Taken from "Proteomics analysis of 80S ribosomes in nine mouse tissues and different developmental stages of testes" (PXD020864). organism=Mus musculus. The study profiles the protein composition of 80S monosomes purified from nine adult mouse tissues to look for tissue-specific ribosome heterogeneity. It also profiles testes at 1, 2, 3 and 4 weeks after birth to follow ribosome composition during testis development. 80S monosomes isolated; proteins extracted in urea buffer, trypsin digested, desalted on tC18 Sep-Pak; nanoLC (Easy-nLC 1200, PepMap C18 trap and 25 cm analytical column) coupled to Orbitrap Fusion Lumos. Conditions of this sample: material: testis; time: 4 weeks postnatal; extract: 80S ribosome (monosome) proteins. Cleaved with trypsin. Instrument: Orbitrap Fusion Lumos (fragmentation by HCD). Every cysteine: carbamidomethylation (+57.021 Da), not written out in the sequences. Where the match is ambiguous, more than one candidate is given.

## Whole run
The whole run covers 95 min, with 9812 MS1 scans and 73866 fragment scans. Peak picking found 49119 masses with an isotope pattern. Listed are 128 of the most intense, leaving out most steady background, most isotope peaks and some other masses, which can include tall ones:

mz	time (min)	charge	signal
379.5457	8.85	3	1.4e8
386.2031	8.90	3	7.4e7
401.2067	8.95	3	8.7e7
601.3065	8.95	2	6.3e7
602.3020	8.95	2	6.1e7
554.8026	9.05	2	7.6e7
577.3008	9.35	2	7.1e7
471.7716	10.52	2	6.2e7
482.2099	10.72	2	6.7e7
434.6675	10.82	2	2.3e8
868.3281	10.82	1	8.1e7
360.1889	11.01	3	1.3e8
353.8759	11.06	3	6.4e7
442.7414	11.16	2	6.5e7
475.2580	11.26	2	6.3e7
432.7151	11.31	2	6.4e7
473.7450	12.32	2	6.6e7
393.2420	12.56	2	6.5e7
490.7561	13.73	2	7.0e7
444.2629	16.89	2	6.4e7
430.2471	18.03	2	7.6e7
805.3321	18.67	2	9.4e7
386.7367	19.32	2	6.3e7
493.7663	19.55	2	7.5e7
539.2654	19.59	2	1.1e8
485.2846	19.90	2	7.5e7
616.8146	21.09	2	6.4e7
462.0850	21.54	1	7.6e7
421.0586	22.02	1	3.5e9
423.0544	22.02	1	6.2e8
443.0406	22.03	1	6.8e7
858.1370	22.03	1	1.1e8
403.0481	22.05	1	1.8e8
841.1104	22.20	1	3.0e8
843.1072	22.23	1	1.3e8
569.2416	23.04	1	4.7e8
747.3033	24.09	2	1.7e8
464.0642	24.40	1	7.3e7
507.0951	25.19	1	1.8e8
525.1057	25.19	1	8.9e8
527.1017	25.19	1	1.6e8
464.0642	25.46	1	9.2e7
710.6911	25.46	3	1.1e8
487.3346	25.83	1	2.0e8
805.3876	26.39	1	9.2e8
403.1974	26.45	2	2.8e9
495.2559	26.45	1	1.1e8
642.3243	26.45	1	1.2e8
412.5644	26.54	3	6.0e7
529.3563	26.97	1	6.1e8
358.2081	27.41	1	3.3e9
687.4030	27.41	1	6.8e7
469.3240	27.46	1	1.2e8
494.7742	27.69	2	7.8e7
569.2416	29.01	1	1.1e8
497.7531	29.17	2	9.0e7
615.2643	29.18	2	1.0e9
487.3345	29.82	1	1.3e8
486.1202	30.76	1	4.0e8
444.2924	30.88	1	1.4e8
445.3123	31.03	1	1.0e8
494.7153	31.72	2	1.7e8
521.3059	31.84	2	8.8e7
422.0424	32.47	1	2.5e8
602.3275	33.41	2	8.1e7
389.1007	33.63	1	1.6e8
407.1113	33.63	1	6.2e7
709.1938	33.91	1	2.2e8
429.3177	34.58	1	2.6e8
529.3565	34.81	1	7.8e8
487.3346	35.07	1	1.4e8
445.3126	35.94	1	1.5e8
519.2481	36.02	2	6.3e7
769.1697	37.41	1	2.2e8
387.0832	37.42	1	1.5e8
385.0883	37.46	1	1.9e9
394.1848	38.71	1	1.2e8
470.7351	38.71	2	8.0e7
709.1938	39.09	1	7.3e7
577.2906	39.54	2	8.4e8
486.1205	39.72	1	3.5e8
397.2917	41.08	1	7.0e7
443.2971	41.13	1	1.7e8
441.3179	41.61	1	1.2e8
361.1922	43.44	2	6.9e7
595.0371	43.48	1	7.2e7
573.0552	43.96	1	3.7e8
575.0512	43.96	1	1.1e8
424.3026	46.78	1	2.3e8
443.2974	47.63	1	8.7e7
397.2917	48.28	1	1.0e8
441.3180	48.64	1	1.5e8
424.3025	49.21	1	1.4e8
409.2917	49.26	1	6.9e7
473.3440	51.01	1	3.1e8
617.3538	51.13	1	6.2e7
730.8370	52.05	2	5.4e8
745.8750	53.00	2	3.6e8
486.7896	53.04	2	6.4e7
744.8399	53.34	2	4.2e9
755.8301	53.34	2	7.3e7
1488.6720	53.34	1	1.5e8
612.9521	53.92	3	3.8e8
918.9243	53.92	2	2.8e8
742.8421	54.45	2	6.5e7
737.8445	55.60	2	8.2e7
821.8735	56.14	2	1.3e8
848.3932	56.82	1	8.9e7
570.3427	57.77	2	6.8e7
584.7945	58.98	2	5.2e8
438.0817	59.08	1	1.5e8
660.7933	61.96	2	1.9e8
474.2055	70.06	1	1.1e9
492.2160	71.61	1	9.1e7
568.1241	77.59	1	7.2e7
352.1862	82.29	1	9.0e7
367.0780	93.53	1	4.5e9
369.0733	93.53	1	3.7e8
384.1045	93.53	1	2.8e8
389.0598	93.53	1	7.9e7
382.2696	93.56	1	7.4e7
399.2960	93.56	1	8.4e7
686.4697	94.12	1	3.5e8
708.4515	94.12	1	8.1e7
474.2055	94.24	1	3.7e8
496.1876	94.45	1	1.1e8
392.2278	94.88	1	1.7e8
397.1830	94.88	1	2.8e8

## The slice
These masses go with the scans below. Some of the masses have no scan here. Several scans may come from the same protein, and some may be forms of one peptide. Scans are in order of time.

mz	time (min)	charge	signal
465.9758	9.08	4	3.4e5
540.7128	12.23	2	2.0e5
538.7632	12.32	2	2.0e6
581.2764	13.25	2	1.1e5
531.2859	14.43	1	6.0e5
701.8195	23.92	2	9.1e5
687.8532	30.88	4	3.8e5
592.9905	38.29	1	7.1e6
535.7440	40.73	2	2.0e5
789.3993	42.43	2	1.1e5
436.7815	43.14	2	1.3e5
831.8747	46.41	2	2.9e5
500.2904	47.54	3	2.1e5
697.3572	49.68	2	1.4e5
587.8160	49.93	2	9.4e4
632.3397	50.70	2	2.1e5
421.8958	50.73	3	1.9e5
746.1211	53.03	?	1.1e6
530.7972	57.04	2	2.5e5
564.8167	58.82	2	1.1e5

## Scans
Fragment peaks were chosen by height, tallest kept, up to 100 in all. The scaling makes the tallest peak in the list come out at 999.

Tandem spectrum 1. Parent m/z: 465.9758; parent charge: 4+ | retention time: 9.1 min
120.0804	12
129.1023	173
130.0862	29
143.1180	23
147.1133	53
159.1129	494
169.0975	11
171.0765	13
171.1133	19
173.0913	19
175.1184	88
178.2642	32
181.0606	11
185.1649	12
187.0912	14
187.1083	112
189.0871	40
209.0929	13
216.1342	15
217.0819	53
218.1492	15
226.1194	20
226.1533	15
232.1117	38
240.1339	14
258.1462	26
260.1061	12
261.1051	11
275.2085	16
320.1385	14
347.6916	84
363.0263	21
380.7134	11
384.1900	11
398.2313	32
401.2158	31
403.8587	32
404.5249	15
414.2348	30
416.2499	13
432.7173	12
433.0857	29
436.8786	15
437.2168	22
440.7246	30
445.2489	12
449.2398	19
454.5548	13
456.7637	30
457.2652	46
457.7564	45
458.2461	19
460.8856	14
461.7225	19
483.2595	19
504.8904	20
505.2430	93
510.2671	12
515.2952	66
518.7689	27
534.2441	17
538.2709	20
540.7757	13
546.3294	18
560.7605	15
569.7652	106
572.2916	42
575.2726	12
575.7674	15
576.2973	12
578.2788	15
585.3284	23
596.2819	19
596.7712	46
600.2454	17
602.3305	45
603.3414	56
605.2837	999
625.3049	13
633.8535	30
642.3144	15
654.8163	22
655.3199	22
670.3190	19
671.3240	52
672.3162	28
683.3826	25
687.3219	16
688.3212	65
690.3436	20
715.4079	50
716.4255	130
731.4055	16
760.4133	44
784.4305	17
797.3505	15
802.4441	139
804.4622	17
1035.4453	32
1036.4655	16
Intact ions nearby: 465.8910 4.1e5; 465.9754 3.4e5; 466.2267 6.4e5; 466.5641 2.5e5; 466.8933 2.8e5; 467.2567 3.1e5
Annotation:
147.1133 → y1 +K
218.1492 → y2 +A
546.3294 → y5 +QSL
683.3826 → y6 +H
483.2595 → y9 2+ +GPQ
540.7757 → y10 2+ +D
576.2973 → y11 2+ +A
437.2168 → y16 4+
187.0912 → b3 2+ +DEK
320.1385 → b5 2+ +EH
129.1023 → y1-H2O
130.0862 → y1-NH3
671.3240 → y13-H2O 2+
217.0819 → a2
461.7225 → precursor-NH3 4+
Leading candidate: DEKEHAADGPQHQSLAK
Chance of being right: 90%
Source protein: A-kinase anchor protein 12 (Akap12, Q9WTQ5)

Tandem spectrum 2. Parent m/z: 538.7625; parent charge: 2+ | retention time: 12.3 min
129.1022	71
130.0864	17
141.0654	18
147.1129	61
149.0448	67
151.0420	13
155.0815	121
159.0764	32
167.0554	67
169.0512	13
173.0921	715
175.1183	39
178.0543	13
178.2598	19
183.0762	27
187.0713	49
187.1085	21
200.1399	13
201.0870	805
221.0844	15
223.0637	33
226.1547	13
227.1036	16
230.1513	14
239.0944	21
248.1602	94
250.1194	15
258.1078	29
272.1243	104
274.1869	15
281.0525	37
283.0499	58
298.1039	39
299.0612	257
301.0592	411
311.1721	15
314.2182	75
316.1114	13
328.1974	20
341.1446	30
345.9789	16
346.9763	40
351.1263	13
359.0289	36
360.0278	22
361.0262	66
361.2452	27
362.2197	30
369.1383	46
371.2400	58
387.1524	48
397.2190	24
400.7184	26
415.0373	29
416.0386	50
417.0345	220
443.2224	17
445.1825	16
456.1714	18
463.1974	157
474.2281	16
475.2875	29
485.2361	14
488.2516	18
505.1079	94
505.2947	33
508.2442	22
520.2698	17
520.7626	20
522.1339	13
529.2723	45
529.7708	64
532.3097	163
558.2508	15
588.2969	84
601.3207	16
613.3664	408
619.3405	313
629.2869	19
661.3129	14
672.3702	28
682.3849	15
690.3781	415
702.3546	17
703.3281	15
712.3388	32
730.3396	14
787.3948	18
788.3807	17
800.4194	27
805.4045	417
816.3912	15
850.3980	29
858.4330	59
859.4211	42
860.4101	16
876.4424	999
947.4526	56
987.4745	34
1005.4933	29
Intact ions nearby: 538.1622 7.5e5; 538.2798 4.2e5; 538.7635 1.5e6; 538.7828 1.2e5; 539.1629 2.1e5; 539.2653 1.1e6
Annotation:
147.1129 → y1 +K
248.1602 → y2 +T
361.2452 → y3 +L
475.2875 → y4 +N
532.3097 → y5 +G
619.3405 → y6 +S
690.3781 → y7 +A
805.4045 → y8 +D
876.4424 → y9 +A
1005.4933 → y10 +E
201.0870 → b2 +AE
272.1243 → b3 +A
387.1524 → b4 +D
129.1022 → y1-H2O
130.0864 → y1-NH3
230.1513 → y2-H2O
672.3702 → y7-H2O
787.3948 → y8-H2O
788.3807 → y8-NH3
858.4330 → y9-H2O
859.4211 → y9-NH3
987.4745 → y10-H2O
183.0762 → b2-H2O
369.1383 → b4-H2O
173.0921 → a2
141.0654 → internal AS-H2O
159.0764 → internal AS
187.0713 → internal AD
258.1078 → internal ADA
298.1039 → internal EAD-H2O
316.1114 → internal EAD
Leading candidate: AEADASGNLTK
Chance of being right: 99%
Source protein: A-kinase anchor protein 12 (Akap12, Q9WTQ5)

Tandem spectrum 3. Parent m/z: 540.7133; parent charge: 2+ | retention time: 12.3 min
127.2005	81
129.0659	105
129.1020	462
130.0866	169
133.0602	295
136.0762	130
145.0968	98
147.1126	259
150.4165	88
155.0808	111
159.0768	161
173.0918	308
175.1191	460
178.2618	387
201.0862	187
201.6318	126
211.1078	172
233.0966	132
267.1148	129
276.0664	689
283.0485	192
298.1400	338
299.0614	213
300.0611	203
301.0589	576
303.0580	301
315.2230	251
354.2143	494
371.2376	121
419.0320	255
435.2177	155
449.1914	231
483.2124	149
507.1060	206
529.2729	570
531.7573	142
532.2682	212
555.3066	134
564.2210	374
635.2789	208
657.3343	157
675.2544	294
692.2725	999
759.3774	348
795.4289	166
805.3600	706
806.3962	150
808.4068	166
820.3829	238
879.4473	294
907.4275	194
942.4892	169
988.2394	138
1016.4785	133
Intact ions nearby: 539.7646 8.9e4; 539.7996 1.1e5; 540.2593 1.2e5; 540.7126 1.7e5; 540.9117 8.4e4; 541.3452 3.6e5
Annotation:
175.1191 → y1 +R
449.1914 → y3 +CN
564.2210 → y4 +D
692.2725 → y5 +Q
805.3600 → y6 +I
276.0664 → b2 +DC
675.2544 → y5-NH3
Leading candidate: DCIQDCNR
Chance of being right: 99%
Source protein: Sperm-associated antigen 1 (Spag1, Q80ZX8)

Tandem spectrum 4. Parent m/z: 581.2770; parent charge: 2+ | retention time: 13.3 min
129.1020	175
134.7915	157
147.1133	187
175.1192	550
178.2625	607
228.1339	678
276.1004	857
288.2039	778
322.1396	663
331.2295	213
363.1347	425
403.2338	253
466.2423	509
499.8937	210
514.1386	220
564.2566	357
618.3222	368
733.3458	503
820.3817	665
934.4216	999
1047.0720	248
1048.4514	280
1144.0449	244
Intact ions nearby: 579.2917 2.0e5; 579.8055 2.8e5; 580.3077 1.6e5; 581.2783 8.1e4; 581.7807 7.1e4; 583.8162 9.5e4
Annotation:
175.1192 → y1 +R
288.2039 → y2 +I
403.2338 → y3 +D
618.3222 → y5 +SQ
733.3458 → y6 +D
820.3817 → y7 +S
934.4216 → y8 +N
1048.4514 → y9 +N
228.1339 → b2 +LN
Leading candidate: LNNSDSQDIR
Chance of being right: 99%
Source protein: TRAF-type zinc finger domain-containing protein 1 (Trafd1, Q3UDK1)

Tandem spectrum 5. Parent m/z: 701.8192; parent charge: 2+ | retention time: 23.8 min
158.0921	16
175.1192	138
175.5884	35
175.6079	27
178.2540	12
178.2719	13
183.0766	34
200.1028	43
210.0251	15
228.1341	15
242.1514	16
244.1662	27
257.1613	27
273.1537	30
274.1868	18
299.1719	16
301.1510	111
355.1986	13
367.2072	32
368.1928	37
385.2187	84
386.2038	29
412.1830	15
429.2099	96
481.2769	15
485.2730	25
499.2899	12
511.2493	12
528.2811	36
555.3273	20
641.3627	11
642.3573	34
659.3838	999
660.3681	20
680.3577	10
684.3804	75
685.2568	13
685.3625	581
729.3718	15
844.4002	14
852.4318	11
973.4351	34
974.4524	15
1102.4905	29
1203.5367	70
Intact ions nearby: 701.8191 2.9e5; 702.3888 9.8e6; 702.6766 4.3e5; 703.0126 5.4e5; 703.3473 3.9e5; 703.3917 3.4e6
Annotation:
244.1662 → y2 +PK
729.3718 → y6
844.4002 → y7 +D
973.4351 → y8 +E
1102.4905 → y9 +E
1203.5367 → y10 +T
200.1028 → b2 +AQ
301.1510 → b3 +T
355.1986 → y3-H2O
183.0766 → b2-NH3
412.1830 → b4-H2O
273.1537 → a3
Leading candidate: AQTEEDDLQEPK
Chance of being right: 90%
Source protein: A-kinase anchor protein 12 (Akap12, Q9WTQ5)

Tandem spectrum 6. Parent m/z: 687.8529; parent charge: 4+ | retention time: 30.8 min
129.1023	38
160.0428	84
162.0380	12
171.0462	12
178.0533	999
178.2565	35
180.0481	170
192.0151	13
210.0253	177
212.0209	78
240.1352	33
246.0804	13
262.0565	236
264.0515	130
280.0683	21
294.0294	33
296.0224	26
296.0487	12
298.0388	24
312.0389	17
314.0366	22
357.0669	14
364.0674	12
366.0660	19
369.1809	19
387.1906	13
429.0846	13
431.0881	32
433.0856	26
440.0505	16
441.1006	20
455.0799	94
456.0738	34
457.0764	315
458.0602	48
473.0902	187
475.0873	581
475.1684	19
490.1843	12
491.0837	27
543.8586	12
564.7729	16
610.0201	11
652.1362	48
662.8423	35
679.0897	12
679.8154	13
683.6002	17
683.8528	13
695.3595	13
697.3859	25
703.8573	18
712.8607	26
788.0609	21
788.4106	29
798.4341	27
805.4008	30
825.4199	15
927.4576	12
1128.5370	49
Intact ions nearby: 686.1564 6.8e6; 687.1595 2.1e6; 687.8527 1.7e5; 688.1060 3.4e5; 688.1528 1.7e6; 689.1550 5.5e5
Annotation:
697.3859 → y6
798.4341 → y7 +T
927.4576 → y8 +E
1128.5370 → y10 +SN
564.7729 → y10 2+
662.8423 → y12 2+ +PV
805.4008 → y15 2+ +PTS
788.0609 → y22 3+
387.1906 → b3 +EKE
712.8607 → b13 2+
129.1023 → y1-H2O
240.1352 → b2-H2O
369.1809 → b3-H2O
695.3595 → b6-H2O
703.8573 → b13-H2O 2+
683.6002 → precursor-NH3 4+
683.8528 → precursor-NH3 4+ iso1
Leading candidate: EKEPTKPLESPTSPVSNETTSSFKK
Chance of being right: 90%
Source protein: A-kinase anchor protein 12 (Akap12, Q9WTQ5)

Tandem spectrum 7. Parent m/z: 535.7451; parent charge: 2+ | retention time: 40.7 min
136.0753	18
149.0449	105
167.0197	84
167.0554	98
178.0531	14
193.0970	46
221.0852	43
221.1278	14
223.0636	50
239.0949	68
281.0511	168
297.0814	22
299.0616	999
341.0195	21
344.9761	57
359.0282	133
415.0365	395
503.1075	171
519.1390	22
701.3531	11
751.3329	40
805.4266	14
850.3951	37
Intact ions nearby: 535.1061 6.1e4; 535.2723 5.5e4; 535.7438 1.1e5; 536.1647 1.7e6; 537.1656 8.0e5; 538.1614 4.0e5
Annotation:
751.3329 → y6
850.3951 → y7 +V
193.0970 → a2
136.0753 → immonium Y
Leading candidate: GYVDCLTDK
Chance of being right: 90%
Source protein: Interferon-related developmental regulator 2 (Ifrd2, Q9D8U0)

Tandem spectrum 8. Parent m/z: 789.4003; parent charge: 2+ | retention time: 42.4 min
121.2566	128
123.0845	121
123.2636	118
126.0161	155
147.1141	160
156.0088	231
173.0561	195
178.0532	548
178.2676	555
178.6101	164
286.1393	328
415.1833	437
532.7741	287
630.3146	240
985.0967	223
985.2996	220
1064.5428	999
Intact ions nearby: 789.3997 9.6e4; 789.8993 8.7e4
Annotation:
147.1141 → y1 +K
630.3146 → y6
1064.5428 → y10
532.7741 → y10 2+
173.0561 → b1 +(carb)-E
286.1393 → b2 +L
415.1833 → b3 +E
Leading candidate: (carb)-ELEVPVHTGPNSQK
Chance of being right: 40%
Source protein: A-kinase anchor protein 12 (Akap12, Q9WTQ5), if the peptide is right

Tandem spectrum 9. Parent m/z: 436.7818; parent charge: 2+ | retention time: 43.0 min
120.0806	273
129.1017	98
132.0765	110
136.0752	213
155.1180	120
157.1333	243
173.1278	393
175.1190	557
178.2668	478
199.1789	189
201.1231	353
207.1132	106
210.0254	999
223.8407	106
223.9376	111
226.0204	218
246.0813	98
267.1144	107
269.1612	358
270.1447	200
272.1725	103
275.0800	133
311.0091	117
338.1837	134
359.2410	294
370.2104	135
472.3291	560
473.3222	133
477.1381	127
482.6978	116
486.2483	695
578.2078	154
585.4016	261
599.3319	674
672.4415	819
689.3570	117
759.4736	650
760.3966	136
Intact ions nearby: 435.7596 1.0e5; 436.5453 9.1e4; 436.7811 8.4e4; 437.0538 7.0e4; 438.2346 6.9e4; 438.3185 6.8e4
Annotation:
175.1190 → y1 +R
359.2410 → y3 +LA
472.3291 → y4 +I
672.4415 → y6 +SI
759.4736 → y7 +S
201.1231 → b2 +LS
270.1447 → b3-H2O
173.1278 → a2
Leading candidate: LSSIILAR
Chance of being right: 99%
Source protein: Nuclear pore membrane glycoprotein 210-like (Nup210l, Q9D2F7)

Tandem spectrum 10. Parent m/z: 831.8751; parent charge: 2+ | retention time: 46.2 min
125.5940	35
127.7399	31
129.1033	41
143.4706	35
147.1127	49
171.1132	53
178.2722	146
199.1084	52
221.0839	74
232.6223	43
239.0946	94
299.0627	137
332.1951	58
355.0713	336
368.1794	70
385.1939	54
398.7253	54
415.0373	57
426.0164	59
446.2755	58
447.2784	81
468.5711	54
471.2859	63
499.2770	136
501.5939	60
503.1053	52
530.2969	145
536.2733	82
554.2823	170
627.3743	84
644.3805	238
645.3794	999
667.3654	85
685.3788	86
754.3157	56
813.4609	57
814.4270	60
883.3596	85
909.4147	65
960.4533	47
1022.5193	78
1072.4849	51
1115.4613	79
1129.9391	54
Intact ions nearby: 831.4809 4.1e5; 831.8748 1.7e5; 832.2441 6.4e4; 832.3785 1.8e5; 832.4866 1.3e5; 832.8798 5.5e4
Annotation:
147.1127 → y1 +K
332.1951 → y3 +GQ
530.2969 → y5 +PT
909.4147 → y8 +ESY
1022.5193 → y9 +L
754.3157 → b6
883.3596 → b7 +E
129.1033 → y1-H2O
1115.4613 → b9-H2O
Leading candidate: (ac)-MDQSHLESYPTGQK
Chance of being right: 90%
Source protein: Tumor protein D52-like 3 (Trpd52l3, Q9CQ14)

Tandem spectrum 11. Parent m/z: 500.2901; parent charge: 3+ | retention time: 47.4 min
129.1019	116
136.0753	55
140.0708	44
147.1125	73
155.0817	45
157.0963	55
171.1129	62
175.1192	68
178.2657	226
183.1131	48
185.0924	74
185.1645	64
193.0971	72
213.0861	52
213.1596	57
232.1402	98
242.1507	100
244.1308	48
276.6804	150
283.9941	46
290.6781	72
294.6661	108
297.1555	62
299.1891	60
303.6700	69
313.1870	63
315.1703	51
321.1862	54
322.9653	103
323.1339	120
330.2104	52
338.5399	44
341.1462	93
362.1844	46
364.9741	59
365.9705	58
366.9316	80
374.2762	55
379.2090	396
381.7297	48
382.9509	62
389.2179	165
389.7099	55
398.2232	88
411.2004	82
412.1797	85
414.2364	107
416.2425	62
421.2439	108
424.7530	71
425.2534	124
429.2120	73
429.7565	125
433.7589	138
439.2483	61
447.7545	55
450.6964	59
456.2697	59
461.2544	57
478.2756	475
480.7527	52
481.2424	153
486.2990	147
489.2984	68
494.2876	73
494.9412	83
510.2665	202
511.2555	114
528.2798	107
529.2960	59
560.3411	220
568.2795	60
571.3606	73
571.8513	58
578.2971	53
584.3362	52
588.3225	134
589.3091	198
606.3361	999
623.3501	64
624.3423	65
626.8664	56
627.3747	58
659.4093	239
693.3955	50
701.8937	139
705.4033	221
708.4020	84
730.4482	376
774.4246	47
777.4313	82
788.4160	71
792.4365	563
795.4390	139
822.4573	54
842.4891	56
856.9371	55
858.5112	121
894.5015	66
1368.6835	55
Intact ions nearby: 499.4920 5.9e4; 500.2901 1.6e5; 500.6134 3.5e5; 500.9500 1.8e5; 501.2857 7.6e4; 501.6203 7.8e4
Annotation:
147.1125 → y1 +K
374.2762 → y3 +KV
489.2984 → y4 +D
560.3411 → y5 +A
659.4093 → y6 +V
330.2104 → y6 2+
730.4482 → y7 +A
858.5112 → y8 +Q
429.7565 → y8 2+
486.2990 → y9 2+ +L
571.3606 → y11 2+ +AV
429.2120 → b4
528.2798 → b5 +V
129.1019 → y1-H2O
421.2439 → y8-NH3 2+
626.8664 → y12-NH3 2+
213.0861 → b2-NH3
341.1462 → b3-NH3
411.2004 → b4-H2O
412.1797 → b4-NH3
510.2665 → b5-H2O
511.2555 → b5-NH3
623.3501 → b6-H2O
624.3423 → b6-NH3
822.4573 → b8-H2O
494.2876 → precursor-H2O 3+
242.1507 → internal AVA
414.2364 → internal VADK
Leading candidate: QTQAVLQAVADKVK
Chance of being right: 99%
Source protein: A-kinase anchor protein 12 (Akap12, Q9WTQ5)
Looks chimeric with: PSKGPLQSVQVFGR, charge 3, m/z 500.61; its peaks: y1 175.1192, b2 185.0924, y2 232.1402, b3 313.1870, y3 379.2090, y4 478.2756, y5 606.3361, y6 705.4033, b7 708.4020, y7 792.4365, b8 795.4390, b9 894.5015

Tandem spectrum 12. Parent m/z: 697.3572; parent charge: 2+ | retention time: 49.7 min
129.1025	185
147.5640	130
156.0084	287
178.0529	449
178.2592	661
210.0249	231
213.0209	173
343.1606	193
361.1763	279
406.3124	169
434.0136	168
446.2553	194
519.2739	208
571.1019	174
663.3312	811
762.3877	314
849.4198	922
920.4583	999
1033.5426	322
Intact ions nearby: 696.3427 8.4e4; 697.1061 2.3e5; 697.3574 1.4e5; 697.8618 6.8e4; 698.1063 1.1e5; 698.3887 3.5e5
Annotation:
519.2739 → y4
663.3312 → y6 +GS
762.3877 → y7 +V
849.4198 → y8 +S
920.4583 → y9 +A
1033.5426 → y10 +L
361.1763 → b4
343.1606 → b4-H2O
Leading candidate: TSTALASVGSAICR
Chance of being right: 90%
Source protein: Tumor protein D52-like 3 (Trpd52l3, Q9CQ14)

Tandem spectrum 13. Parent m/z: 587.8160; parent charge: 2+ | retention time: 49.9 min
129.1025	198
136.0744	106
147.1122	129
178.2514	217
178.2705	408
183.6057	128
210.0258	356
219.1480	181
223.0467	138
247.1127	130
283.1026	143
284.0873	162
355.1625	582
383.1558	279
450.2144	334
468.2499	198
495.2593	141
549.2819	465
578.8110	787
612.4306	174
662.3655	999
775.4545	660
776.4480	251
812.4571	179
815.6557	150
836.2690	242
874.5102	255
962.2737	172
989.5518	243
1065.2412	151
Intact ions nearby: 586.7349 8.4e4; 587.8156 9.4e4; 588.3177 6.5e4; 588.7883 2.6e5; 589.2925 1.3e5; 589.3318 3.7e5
Annotation:
450.2144 → y4
549.2819 → y5 +V
662.3655 → y6 +L
775.4545 → y7 +I
874.5102 → y8 +V
989.5518 → y9 +D
812.4571 → b8
283.1026 → b3-H2O
284.0873 → b3-NH3
383.1558 → b4-NH3
495.2593 → b5-H2O
578.8110 → precursor-H2O 2+
Leading candidate: QGDVILVSGMR
Chance of being right: 99%
Source protein: Nuclear pore membrane glycoprotein 210-like (Nup210l, Q9D2F7)

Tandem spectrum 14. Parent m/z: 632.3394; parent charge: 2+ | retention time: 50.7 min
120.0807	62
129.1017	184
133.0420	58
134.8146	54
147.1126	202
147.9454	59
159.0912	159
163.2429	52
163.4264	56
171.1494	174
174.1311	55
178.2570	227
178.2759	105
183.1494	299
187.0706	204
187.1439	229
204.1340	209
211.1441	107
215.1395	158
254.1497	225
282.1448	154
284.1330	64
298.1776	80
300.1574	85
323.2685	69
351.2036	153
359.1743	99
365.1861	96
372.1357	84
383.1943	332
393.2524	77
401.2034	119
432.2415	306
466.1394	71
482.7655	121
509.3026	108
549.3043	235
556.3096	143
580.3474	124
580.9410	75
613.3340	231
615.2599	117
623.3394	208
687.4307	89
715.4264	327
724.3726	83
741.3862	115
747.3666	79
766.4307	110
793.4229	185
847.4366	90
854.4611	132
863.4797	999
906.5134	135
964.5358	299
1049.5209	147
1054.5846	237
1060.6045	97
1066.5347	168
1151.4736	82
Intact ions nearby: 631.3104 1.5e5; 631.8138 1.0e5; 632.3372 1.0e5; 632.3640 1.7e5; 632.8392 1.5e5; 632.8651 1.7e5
Annotation:
147.1126 → y1 +K
509.3026 → y4 +SFK
580.3474 → y5 +A
766.4307 → y6 +W
863.4797 → y7 +P
432.2415 → y7 2+
964.5358 → y8 +T
482.7655 → y8 2+
187.0706 → b2 +EG
300.1574 → b3 +I
401.2034 → b4 +T
129.1017 → y1-H2O
282.1448 → b3-H2O
383.1943 → b4-H2O
623.3394 → precursor-H2O 2+
120.0807 → immonium F
159.0912 → immonium W
Leading candidate: EGITPWASFKK
Chance of being right: 99%
Source protein: A-kinase anchor protein 12 (Akap12, Q9WTQ5)

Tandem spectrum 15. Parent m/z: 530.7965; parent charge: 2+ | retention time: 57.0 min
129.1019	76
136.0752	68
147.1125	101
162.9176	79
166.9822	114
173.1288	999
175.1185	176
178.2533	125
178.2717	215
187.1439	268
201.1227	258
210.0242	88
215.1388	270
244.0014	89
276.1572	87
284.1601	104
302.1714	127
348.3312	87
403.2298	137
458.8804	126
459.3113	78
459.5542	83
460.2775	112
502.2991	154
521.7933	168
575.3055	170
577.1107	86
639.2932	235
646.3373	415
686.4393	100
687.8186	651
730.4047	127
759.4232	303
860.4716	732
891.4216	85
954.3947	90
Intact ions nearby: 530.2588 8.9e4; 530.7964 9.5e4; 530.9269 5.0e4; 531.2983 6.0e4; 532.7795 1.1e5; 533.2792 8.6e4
Annotation:
147.1125 → y1 +K
276.1572 → y2 +E
460.2775 → y4 +AL
575.3055 → y5 +D
646.3373 → y6 +A
759.4232 → y7 +L
860.4716 → y8 +T
201.1227 → b2 +SL
302.1714 → b3 +T
129.1019 → y1-H2O
284.1601 → b3-H2O
173.1288 → a2
521.7933 → precursor-H2O 2+
187.1439 → internal LT-CO
215.1388 → internal LT
Leading candidate: SLTLADALEK
Chance of being right: 99%
Source protein: Interferon-related developmental regulator 2 (Ifrd2, Q9D8U0)

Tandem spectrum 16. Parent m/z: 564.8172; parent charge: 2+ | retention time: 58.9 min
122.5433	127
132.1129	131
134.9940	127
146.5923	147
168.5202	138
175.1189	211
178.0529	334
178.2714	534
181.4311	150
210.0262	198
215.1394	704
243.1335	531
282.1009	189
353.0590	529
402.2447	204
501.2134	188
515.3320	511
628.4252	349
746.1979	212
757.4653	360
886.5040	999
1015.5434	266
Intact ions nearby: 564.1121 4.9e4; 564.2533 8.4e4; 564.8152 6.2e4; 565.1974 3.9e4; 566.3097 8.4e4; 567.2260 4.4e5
Annotation:
175.1189 → y1 +R
402.2447 → y3 +NL
515.3320 → y4 +L
628.4252 → y5 +I
757.4653 → y6 +E
886.5040 → y7 +E
1015.5434 → y8 +E
243.1335 → b2 +LE
501.2134 → b4 +EE
215.1394 → a2
Leading candidate: LEEEILNLR
Chance of being right: 99%
Source protein: Tumor protein D52-like 3 (Trpd52l3, Q9CQ14)

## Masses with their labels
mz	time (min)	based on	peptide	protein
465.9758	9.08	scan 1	DEKEHAADGPQHQSLAK	Akap12
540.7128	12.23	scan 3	DCIQDCNR	Spag1
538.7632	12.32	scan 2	AEADASGNLTK	Akap12
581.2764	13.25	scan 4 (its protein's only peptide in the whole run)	LNNSDSQDIR	Trafd1 (rests on one peptide)
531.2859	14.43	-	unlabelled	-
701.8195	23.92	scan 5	AQTEEDDLQEPK	Akap12
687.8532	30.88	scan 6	EKEPTKPLESPTSPVSNETTSSFKK	Akap12
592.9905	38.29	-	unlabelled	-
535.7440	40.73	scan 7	GYVDCLTDK	Ifrd2
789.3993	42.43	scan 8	(carb)-ELEVPVHTGPNSQK (only a guess)	Akap12, if the peptide is right
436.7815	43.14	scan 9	LSSIILAR	Nup210l
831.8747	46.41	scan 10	(ac)-MDQSHLESYPTGQK	Trpd52l3
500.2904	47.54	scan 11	QTQAVLQAVADKVK	Akap12
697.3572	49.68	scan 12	TSTALASVGSAICR	Trpd52l3
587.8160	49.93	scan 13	QGDVILVSGMR	Nup210l
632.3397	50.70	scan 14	EGITPWASFKK	Akap12
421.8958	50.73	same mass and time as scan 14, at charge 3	EGITPWASFKK	Akap12
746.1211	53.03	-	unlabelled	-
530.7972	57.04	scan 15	SLTLADALEK	Ifrd2
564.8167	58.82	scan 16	LEEEILNLR	Trpd52l3

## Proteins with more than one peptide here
- Scans 1, 2, 5, 6, 11 and 14: 6 peptides of A-kinase anchor protein 12 (Akap12, Q9WTQ5). These scans cover residues 261-285, 591-601, 1017-1030, 1616-1643 and 1667-1678 of its 1684 residues. Scan 8 may belong here too.
- Scans 7 and 15: 2 peptides of Interferon-related developmental regulator 2 (Ifrd2, Q9D8U0). These scans cover residues 79-87 and 116-125 of its 441 residues.
- Scans 9 and 13: 2 peptides of Nuclear pore membrane glycoprotein 210-like (Nup210l, Q9D2F7). These scans cover residues 100-107 and 209-219 of its 1881 residues.
- Scans 10, 12 and 16: 3 peptides of Tumor protein D52-like 3 (Trpd52l3, Q9CQ14). These scans cover residues 1-14, 93-101 and 148-161 of its 231 residues.